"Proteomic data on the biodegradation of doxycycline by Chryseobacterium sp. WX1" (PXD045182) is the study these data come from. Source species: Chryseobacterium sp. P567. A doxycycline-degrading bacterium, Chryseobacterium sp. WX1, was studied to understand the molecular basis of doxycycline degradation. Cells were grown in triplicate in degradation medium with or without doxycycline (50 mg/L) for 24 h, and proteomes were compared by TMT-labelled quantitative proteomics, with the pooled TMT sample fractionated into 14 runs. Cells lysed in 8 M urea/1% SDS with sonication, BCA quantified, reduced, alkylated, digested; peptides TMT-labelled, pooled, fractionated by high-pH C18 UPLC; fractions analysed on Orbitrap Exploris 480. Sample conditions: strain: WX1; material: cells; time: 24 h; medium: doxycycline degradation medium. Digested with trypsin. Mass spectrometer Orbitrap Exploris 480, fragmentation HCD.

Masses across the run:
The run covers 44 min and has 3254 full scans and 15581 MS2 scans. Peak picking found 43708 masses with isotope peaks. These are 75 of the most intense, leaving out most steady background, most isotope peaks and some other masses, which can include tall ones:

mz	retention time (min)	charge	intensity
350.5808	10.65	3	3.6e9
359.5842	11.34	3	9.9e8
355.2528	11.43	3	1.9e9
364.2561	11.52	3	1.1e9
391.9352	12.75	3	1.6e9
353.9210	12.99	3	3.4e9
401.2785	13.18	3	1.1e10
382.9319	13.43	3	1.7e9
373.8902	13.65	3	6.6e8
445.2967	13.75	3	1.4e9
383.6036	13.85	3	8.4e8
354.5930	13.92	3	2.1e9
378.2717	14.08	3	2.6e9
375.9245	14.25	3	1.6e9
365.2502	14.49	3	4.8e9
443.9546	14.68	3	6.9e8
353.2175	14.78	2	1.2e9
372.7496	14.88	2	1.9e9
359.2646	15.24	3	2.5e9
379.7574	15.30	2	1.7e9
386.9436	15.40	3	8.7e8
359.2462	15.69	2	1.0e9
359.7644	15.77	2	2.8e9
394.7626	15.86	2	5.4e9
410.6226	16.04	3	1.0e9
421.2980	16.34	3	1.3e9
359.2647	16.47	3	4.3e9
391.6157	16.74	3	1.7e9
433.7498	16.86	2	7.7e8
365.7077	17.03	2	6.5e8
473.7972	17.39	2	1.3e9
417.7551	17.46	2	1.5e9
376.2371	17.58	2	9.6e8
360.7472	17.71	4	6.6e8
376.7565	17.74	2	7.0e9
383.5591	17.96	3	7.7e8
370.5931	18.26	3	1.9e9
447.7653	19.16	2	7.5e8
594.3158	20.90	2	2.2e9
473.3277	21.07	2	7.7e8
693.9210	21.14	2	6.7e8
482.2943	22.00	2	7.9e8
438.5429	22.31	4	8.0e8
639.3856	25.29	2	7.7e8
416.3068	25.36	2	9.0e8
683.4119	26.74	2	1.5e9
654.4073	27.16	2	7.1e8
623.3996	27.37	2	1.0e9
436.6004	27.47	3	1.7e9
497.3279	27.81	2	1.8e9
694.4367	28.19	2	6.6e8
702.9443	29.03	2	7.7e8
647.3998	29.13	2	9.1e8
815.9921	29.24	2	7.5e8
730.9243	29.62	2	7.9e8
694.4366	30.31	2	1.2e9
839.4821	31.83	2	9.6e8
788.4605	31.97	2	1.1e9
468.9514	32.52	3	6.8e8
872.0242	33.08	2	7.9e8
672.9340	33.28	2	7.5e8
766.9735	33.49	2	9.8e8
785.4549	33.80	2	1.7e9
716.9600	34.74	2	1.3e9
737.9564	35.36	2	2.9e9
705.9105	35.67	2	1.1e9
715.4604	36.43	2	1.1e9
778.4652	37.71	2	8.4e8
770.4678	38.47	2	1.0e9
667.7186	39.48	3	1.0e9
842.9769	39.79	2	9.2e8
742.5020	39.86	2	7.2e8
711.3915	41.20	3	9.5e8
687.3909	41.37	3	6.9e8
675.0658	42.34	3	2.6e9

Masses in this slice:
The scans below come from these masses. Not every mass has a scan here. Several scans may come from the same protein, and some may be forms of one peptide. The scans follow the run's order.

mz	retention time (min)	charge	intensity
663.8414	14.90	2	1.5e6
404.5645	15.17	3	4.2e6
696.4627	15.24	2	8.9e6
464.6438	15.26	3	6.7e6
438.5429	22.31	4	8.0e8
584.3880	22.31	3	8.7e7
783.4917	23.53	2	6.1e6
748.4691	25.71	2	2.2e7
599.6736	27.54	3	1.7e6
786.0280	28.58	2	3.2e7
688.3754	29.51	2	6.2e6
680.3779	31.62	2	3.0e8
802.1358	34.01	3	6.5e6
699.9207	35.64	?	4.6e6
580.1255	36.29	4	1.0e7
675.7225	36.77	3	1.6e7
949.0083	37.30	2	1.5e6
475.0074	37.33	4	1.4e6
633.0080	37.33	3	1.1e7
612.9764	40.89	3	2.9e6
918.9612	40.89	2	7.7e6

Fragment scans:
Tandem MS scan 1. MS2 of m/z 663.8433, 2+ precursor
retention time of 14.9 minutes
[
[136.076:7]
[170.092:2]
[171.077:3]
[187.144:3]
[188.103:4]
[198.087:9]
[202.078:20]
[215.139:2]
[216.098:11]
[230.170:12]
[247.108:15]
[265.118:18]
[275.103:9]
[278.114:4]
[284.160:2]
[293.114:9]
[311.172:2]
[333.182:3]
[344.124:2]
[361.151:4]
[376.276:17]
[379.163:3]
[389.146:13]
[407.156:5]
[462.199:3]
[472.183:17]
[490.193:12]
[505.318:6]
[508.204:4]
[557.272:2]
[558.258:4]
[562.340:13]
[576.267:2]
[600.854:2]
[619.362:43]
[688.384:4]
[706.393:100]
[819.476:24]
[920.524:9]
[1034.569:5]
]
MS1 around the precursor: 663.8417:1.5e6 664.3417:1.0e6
Hits:
1. EYNTLSGGEK[TMT6plex] (confident)
From: Heme ABC transporter ATP-binding protein (EG352_22345, A0A1Z3VXY7, Chryseobacterium indologenes)
Fragment assignments:
136.08 Y immonium
187.14 internal TL-CO
188.10 internal NT-CO
198.09 internal NT-H2O
215.14 internal TL
216.10 internal NT
230.17 tag ion
265.12 a2
275.10 b2-H2O
278.11 internal YN
293.11 b2
376.28 y1
379.16 a3
389.15 b3-H2O
407.16 b3
490.19 b4-H2O
505.32 y2
508.20 b4
562.34 y3
619.36 y4
688.38 y5-H2O
706.39 y5
819.48 y6
920.52 y7
1034.57 y8

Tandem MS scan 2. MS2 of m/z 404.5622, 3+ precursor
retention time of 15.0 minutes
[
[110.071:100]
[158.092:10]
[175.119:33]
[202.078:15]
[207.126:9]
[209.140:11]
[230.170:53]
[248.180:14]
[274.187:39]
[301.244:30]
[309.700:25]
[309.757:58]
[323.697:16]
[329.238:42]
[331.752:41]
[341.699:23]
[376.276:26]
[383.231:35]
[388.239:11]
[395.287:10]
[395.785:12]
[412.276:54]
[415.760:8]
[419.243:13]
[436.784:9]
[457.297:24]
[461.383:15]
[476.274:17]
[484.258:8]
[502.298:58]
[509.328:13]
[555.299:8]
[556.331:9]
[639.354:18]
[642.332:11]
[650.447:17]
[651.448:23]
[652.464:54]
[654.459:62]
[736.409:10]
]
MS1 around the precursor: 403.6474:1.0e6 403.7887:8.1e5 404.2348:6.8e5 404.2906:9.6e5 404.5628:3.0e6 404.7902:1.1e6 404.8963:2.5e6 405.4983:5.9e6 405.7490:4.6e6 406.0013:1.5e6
Hits:
1. [TMT6plex]-VM[Oxidation]PHVEVR (confident)
From: Small ribosomal subunit protein uS7 (rpsG, A0A1Z3W7D7, Chryseobacterium indologenes)
Fragment assignments:
110.07 H immonium
158.09 y1-NH3
175.12 y1
230.17 tag ion
274.19 y2
301.24 a1
329.24 b1
383.23 parent-CH4SO³⁺
412.28 b2-CH4SO
476.27 b2
502.30 y4
509.33 b3-CH4SO
639.35 y5
736.41 y6

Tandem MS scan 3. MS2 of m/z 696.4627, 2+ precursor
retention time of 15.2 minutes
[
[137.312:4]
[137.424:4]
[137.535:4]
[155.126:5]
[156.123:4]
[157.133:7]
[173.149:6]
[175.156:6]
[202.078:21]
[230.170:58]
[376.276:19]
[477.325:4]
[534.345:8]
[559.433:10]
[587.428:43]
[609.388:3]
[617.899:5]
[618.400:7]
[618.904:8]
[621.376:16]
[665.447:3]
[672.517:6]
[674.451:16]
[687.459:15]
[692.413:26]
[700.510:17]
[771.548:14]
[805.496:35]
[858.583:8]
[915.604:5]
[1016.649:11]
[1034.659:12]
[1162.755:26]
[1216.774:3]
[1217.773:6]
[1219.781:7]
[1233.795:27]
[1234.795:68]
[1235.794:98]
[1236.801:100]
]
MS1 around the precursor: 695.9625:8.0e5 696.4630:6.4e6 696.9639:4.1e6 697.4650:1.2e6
Hits:
1. [TMT6plex]-K[TMT6plex]IASGTK[TMT6plex] (confident)
From: Uncharacterized protein (EU348_16825, A0A411DQW5, Chryseobacterium indologenes)
Fragment assignments:
230.17 tag ion
376.28 y1
477.33 y2
534.35 y3
559.43 a1
587.43 b1
621.38 y4
672.52 a2
687.46 parent-H2O²⁺
692.41 y5
700.51 b2
771.55 b3
805.50 y6
858.58 b4
915.60 b5
1016.65 b6

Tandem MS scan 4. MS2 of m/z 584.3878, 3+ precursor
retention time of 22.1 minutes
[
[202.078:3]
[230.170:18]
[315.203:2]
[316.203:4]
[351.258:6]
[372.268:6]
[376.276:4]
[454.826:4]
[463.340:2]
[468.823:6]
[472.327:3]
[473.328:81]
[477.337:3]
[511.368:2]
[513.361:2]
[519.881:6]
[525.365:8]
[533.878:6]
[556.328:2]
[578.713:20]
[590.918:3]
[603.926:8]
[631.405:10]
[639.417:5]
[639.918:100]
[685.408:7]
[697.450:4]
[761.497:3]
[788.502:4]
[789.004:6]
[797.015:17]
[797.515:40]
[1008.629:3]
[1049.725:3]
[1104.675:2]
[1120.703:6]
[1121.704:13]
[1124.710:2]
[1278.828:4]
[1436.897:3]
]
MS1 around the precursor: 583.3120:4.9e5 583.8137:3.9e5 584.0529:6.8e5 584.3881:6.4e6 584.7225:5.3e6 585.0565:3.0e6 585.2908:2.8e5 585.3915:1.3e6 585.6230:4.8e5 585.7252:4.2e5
Hits:
1. [TMT6plex]-K[TMT6plex]RPLLPDPK[TMT6plex] (confident)
From: Small ribosomal subunit protein uS7 (rpsG, A0A1Z3W7D7, Chryseobacterium indologenes)
Fragment assignments:
230.17 tag ion
372.27 b2²⁺
376.28 y1
468.82 b4-NH3²⁺
473.33 y2
477.34 b4²⁺
525.37 b5-NH3²⁺
533.88 b5²⁺
578.71 parent-NH3³⁺
631.41 b7-NH3²⁺
639.92 b7²⁺
685.41 y4
1008.63 y7
1049.73 b5-NH3
1278.83 b7

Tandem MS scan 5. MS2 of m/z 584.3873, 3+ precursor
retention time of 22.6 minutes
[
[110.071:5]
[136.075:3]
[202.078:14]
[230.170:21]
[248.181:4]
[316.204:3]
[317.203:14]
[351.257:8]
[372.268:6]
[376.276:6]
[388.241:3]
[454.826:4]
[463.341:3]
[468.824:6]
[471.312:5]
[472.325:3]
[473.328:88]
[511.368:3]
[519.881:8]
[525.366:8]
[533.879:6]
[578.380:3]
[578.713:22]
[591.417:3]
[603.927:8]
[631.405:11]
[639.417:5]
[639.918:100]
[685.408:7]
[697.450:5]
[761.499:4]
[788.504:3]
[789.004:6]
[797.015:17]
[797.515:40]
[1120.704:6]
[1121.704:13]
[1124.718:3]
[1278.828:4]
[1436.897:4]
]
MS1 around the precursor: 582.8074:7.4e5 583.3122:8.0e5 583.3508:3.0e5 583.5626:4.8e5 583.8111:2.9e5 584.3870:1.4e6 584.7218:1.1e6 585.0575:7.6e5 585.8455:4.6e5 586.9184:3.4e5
Same precursor as scan 4. The peaks in common include that scan's b2²⁺, b5²⁺, b7, b7²⁺, y1, y2 and y4.
Hits:
1. [TMT6plex]-K[TMT6plex]RPLLPDPK[TMT6plex] (probable)
From: Small ribosomal subunit protein uS7 (rpsG, A0A1Z3W7D7, Chryseobacterium indologenes)
Fragment assignments:
230.17 tag ion
372.27 b2²⁺
376.28 y1
468.82 b4-NH3²⁺
473.33 y2
525.37 b5-NH3²⁺
533.88 b5²⁺
578.38 parent-H2O³⁺
578.71 parent-NH3³⁺
631.41 b7-NH3²⁺
639.92 b7²⁺
685.41 y4
1278.83 b7

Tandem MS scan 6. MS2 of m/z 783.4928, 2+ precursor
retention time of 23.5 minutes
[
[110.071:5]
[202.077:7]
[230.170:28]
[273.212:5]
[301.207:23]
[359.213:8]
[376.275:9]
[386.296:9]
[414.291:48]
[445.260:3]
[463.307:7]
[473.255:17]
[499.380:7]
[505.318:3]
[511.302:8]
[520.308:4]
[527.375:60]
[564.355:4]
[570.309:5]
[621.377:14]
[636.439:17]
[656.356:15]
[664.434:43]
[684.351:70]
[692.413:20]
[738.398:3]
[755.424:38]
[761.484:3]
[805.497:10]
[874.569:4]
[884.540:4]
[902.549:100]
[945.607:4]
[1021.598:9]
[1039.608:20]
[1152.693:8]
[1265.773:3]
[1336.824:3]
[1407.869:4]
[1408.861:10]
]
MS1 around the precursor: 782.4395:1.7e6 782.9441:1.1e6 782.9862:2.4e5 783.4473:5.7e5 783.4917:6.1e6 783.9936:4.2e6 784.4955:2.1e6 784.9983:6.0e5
Hits:
1. [TMT6plex]-AIIHPIAGTSK[TMT6plex] (confident)
From: Anthranilate synthase component 1 (EU348_09005, A0A411DLS6, Chryseobacterium indologenes)
Fragment assignments:
110.07 H immonium
230.17 tag ion
273.21 a1
301.21 b1
376.28 y1
386.30 a2
414.29 b2
463.31 y2
499.38 a3
511.30 y8-H2O²⁺
520.31 y8²⁺
527.38 b3
564.36 y3
621.38 y4
636.44 a4
664.43 b4
692.41 y5
761.48 b5
805.50 y6
874.57 b6
884.54 y7-H2O
902.55 y7
945.61 b7
1021.60 y8-H2O
1039.61 y8
1152.69 y9
1265.77 y10

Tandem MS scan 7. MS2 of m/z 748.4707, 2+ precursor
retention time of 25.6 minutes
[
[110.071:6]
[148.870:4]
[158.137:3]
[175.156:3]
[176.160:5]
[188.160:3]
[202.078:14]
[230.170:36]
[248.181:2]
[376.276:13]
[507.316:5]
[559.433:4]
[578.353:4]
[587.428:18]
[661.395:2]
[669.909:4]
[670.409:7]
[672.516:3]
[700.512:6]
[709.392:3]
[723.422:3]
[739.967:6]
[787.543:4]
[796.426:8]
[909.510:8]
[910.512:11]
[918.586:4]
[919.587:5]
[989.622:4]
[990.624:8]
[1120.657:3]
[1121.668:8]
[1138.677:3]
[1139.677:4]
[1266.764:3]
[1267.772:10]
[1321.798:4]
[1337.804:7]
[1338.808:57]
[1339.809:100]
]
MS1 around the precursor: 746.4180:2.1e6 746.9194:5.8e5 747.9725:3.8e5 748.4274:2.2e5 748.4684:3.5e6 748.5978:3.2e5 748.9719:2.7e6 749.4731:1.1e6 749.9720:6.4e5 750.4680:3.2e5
Hits:
1. [TMT6plex]-K[TMT6plex]ISMAMK[TMT6plex] (confident)
From: Small ribosomal subunit protein uS7 (rpsG, A0A1Z3W7D7, Chryseobacterium indologenes)
Fragment assignments:
230.17 tag ion
376.28 y1
507.32 y2
559.43 a1
578.35 y3
587.43 b1
672.52 a2
700.51 b2
709.39 y4
787.54 b3
796.43 y5
909.51 y6
918.59 b4
989.62 b5
1120.66 b6

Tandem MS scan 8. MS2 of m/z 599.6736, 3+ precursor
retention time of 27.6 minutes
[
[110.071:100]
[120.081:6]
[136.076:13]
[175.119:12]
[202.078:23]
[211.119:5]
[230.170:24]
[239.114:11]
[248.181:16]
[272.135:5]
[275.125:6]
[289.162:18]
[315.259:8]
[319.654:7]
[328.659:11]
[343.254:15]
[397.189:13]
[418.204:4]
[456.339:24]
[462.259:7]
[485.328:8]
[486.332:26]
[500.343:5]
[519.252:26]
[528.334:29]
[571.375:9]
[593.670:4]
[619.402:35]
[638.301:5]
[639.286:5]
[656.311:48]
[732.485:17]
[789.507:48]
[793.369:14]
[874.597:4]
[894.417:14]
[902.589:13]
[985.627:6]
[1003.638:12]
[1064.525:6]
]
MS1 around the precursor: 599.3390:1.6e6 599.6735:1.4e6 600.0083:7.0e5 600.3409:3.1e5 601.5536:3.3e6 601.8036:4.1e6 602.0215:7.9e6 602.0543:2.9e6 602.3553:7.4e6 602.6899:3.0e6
Hits: no reliable match

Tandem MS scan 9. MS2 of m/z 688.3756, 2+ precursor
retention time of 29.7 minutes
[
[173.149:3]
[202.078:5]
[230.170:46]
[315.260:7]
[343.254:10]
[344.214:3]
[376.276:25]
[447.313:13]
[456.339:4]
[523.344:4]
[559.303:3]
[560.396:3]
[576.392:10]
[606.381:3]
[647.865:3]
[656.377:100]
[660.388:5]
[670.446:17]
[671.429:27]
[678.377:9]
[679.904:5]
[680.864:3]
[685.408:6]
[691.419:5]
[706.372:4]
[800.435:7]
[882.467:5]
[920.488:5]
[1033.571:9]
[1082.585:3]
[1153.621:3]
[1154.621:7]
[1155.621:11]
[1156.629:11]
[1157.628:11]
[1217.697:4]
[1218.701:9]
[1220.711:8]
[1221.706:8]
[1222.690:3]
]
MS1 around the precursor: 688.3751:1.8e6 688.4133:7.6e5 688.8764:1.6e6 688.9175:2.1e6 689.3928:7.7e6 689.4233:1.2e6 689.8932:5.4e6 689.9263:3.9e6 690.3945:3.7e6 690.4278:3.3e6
Hits:
1. [TMT6plex]-GGNTFM[Oxidation]FK[TMT6plex] (probable)
From: Uncharacterized protein (EU348_16825, A0A411DQW5, Chryseobacterium indologenes)
Fragment assignments:
230.17 tag ion
344.21 b2
376.28 y1
523.34 y2
559.30 b4
606.38 y3-CH4SO
656.38 parent-CH4SO²⁺
678.38 a5
706.37 b5

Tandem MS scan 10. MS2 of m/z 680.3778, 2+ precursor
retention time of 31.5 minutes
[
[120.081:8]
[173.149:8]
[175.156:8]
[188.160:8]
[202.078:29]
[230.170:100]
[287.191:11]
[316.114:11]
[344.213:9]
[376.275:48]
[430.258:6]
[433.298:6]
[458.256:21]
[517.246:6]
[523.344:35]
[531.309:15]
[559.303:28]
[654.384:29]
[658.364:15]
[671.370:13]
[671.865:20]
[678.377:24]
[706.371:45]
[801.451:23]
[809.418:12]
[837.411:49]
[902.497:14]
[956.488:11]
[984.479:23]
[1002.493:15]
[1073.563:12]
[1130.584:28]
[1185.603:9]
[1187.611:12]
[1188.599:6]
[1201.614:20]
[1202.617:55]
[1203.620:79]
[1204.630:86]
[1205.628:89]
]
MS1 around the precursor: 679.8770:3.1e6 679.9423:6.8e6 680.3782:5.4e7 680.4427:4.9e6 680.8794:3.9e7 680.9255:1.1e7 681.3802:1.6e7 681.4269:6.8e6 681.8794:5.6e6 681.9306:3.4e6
Relative to scan 9, this peptide measures about 16.00 Da lighter. Shared peaks include scan 9's b2, b4, b5, y1 and y2.
Hits:
1. [TMT6plex]-GGNTFMFK[TMT6plex] (confident)
From: Uncharacterized protein (EU348_16825, A0A411DQW5, Chryseobacterium indologenes)
Fragment assignments:
120.08 F immonium
230.17 tag ion
287.19 b1
344.21 b2
376.28 y1
430.26 a3
458.26 b3
523.34 y2
531.31 a4
559.30 b4
654.38 y3
671.37 parent-H2O²⁺
671.87 parent-NH3²⁺
678.38 a5
706.37 b5
801.45 y4
809.42 a6
837.41 b6
902.50 y5
956.49 a7
984.48 b7
1073.56 y7

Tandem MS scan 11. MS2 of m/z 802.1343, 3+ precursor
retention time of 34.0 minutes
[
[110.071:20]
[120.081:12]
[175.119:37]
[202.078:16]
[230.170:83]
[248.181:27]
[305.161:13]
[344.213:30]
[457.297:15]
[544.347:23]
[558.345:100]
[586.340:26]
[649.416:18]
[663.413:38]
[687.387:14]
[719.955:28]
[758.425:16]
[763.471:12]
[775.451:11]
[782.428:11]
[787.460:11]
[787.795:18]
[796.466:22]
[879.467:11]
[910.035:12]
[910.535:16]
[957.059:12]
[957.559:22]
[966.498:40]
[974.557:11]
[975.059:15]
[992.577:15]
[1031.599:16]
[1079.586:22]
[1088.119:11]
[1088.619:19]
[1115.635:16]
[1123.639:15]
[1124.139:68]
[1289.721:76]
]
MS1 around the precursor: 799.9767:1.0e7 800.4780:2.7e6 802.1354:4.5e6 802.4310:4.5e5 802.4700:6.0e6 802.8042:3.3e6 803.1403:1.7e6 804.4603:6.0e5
Hits:
1. [TMT6plex]-NLETAK[TMT6plex]PLISTTQGAVFR (confident)
From: Gliding motility-associated C-terminal domain-containing protein (EU348_08510, A0A411DLG3, Chryseobacterium indologenes)
Fragment assignments:
120.08 F immonium
175.12 y1
230.17 tag ion
305.16 y2-NH3
344.21 b1
457.30 b2
558.35 b6²⁺
586.34 b3
663.41 b8²⁺
687.39 b4
719.96 b9²⁺
758.43 b5
763.47 b10²⁺
796.47 parent-NH3³⁺
879.47 y8
910.04 y15²⁺
910.54 y15²⁺+i
957.06 b14²⁺
957.56 b14²⁺+i
966.50 y9
974.56 y16²⁺
975.06 y16²⁺+i
992.58 b15²⁺
1079.59 y10
1289.72 y12

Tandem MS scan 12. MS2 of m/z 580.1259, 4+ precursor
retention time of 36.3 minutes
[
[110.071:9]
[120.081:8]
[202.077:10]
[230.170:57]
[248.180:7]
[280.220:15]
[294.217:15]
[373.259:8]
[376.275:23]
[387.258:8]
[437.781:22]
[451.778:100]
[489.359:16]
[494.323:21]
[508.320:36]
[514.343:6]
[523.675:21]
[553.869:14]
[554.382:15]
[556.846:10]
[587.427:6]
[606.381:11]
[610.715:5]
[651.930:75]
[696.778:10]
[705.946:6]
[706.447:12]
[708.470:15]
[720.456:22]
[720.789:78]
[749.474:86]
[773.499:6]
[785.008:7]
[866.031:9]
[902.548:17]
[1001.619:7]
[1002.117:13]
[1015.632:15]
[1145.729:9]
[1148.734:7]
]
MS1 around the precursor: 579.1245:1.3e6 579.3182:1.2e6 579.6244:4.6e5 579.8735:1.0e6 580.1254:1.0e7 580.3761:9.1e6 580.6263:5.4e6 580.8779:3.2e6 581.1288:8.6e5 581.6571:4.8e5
Hits:
1. [TMT6plex]-K[TMT6plex]WEIPVK[TMT6plex]PYLK[TMT6plex] (confident)
From: Beta-mannosidase B (EU348_08780, A0A411DLM6, Chryseobacterium indologenes)
Fragment assignments:
230.17 tag ion
294.22 b1²⁺
376.28 y1
387.26 b2²⁺
451.78 b3²⁺
489.36 y2
508.32 b4²⁺
523.68 b7³⁺
553.87 y5²⁺
554.38 internal PVK[TMT6plex]
556.85 b5²⁺
587.43 b1
606.38 b6²⁺
651.93 y7²⁺
708.47 y8²⁺
749.47 y4
773.50 b2
785.01 b7²⁺
866.03 y10²⁺
902.55 b3
1015.63 b4

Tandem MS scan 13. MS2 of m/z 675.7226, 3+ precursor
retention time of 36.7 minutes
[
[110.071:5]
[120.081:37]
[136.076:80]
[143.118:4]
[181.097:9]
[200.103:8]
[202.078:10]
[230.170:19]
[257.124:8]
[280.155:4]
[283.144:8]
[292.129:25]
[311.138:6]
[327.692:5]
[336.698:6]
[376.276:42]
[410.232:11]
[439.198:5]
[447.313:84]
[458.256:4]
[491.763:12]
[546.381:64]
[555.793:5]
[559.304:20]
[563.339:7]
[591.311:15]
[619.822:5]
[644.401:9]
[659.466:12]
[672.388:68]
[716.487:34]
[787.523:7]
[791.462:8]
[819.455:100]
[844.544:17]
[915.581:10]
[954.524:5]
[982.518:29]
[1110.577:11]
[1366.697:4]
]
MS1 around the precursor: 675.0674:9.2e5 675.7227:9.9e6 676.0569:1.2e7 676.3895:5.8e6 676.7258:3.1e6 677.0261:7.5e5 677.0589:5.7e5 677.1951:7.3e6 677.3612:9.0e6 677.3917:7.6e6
Hits:
1. [TMT6plex]-NNTLFYQAGAGLVAK[TMT6plex] (confident)
From: Anthranilate synthase component 1 (EU348_09005, A0A411DLS6, Chryseobacterium indologenes)
Fragment assignments:
120.08 F immonium
136.08 Y immonium
200.10 internal QA
230.17 tag ion
257.12 internal QAG
283.14 internal FY-CO
292.13 internal YQ
311.14 internal FY
376.28 y1
439.20 internal FYQ
447.31 y2
458.26 b2
546.38 y3
559.30 b3
659.47 y4
672.39 b4
716.49 y5
787.52 y6
791.46 a5
819.46 b5
844.54 y7
915.58 y8
954.52 a6
982.52 b6
1110.58 b7
1366.70 b11

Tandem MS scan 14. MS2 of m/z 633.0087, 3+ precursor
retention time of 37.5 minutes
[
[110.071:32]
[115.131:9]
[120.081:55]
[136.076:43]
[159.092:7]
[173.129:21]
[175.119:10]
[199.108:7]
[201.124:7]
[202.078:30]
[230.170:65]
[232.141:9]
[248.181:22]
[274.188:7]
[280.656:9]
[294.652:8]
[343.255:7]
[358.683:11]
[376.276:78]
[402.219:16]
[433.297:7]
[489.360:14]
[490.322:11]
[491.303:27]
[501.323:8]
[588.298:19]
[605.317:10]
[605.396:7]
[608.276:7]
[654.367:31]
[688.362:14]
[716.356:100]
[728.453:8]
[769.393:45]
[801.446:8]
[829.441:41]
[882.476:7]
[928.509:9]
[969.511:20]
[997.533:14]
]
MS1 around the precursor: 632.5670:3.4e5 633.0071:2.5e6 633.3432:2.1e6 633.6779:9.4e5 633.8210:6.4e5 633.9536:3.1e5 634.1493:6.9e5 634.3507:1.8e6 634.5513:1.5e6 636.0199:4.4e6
Hits:
1. [TMT6plex]-GDWQIVSIDYDK[TMT6plex] (confident)
From: Uncharacterized protein (EU348_16825, A0A411DQW5, Chryseobacterium indologenes)
Fragment assignments:
136.08 Y immonium
159.09 W immonium
173.13 internal SI-CO
201.12 internal SI
230.17 tag ion
376.28 y1
402.22 b2
491.30 y2
588.30 b3
654.37 y3
688.36 a4
716.36 b4
769.39 y4
801.45 a5
829.44 b5
882.48 y5
928.51 b6
969.51 y6
997.53 b7-H2O

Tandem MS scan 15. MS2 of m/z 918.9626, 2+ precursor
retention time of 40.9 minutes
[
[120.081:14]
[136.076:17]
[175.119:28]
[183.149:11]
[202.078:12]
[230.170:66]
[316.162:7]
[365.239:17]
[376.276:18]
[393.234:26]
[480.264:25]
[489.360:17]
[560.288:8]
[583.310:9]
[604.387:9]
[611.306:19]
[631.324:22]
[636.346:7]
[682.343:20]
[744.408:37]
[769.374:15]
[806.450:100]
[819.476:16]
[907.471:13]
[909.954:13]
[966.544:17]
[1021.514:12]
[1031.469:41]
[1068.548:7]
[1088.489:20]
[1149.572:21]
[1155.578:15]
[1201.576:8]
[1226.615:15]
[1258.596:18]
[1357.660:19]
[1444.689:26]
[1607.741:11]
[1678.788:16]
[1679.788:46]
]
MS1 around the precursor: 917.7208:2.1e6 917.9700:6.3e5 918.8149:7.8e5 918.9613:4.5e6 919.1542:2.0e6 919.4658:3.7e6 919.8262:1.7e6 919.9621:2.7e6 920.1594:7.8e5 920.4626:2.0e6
Hits:
1. [TMT6plex]-YSMASFDGLGVFSAR (confident)
From: 3-oxoacyl-[acyl-carrier-protein] synthase 1 (EU348_12945, A0A411DP12, Chryseobacterium indologenes)
Fragment assignments:
120.08 F immonium
136.08 Y immonium
175.12 y1
230.17 tag ion
316.16 y3-NH3
365.24 a1
393.23 b1
480.26 b2
583.31 a3
611.31 b3
636.35 y6
682.34 b4
769.37 b5
806.45 y8
909.95 parent-H2O²⁺
1031.47 b7
1068.55 y10
1088.49 b8
1155.58 y11
1201.58 b9
1226.62 y12
1258.60 b10
1357.66 b11
1444.69 y14

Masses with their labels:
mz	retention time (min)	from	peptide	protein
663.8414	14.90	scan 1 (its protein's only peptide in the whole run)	EYNTLSGGEK[TMT6plex]	Heme ABC transporter ATP-binding protein (A0A1Z3VXY7) (rests on one peptide)
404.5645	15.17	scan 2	[TMT6plex]-VM[Oxidation]PHVEVR	rpsG
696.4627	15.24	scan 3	[TMT6plex]-K[TMT6plex]IASGTK[TMT6plex]	Uncharacterized protein (A0A411DQW5)
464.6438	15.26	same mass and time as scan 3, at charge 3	[TMT6plex]-K[TMT6plex]IASGTK[TMT6plex]	Uncharacterized protein (A0A411DQW5)
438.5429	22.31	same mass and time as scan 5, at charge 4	[TMT6plex]-K[TMT6plex]RPLLPDPK[TMT6plex]	rpsG
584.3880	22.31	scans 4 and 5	[TMT6plex]-K[TMT6plex]RPLLPDPK[TMT6plex]	rpsG
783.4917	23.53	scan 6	[TMT6plex]-AIIHPIAGTSK[TMT6plex]	Anthranilate synthase component 1 (A0A411DLS6)
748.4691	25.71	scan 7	[TMT6plex]-K[TMT6plex]ISMAMK[TMT6plex]	rpsG
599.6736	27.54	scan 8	unknown	-
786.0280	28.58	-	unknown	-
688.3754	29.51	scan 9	[TMT6plex]-GGNTFM[Oxidation]FK[TMT6plex]	Uncharacterized protein (A0A411DQW5)
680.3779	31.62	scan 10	[TMT6plex]-GGNTFMFK[TMT6plex]	Uncharacterized protein (A0A411DQW5)
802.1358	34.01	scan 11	[TMT6plex]-NLETAK[TMT6plex]PLISTTQGAVFR	Gliding motility-associated C-terminal domain-containing protein (A0A411DLG3)
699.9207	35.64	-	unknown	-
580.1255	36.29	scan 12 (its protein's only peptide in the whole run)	[TMT6plex]-K[TMT6plex]WEIPVK[TMT6plex]PYLK[TMT6plex]	Beta-mannosidase B (A0A411DLM6) (rests on one peptide)
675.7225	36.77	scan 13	[TMT6plex]-NNTLFYQAGAGLVAK[TMT6plex]	Anthranilate synthase component 1 (A0A411DLS6)
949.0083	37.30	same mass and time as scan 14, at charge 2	[TMT6plex]-GDWQIVSIDYDK[TMT6plex]	Uncharacterized protein (A0A411DQW5)
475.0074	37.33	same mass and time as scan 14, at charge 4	[TMT6plex]-GDWQIVSIDYDK[TMT6plex]	Uncharacterized protein (A0A411DQW5)
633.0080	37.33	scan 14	[TMT6plex]-GDWQIVSIDYDK[TMT6plex]	Uncharacterized protein (A0A411DQW5)
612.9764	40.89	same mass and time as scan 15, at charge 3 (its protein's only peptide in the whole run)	[TMT6plex]-YSMASFDGLGVFSAR	3-oxoacyl-[acyl-carrier-protein] synthase 1 (A0A411DP12) (rests on one peptide)
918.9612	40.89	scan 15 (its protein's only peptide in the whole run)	[TMT6plex]-YSMASFDGLGVFSAR	3-oxoacyl-[acyl-carrier-protein] synthase 1 (A0A411DP12) (rests on one peptide)

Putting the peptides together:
- Scans 2, 4, 5 and 7: 3 peptides of Small ribosomal subunit protein uS7 (rpsG, A0A1Z3W7D7, Chryseobacterium indologenes). These scans cover residues 8-16, 71-78 and 98-104 of its 158 residues.
- Scans 3, 9, 10 and 14: 3 peptides of Uncharacterized protein (EU348_16825, A0A411DQW5, Chryseobacterium indologenes). These scans cover residues 40-51 and 104-118 of its 163 residues.
- Scans 6 and 13: 2 peptides of Anthranilate synthase component 1 (EU348_09005, A0A411DLS6, Chryseobacterium indologenes). These scans cover residues 284-294 and 430-444 of its 474 residues.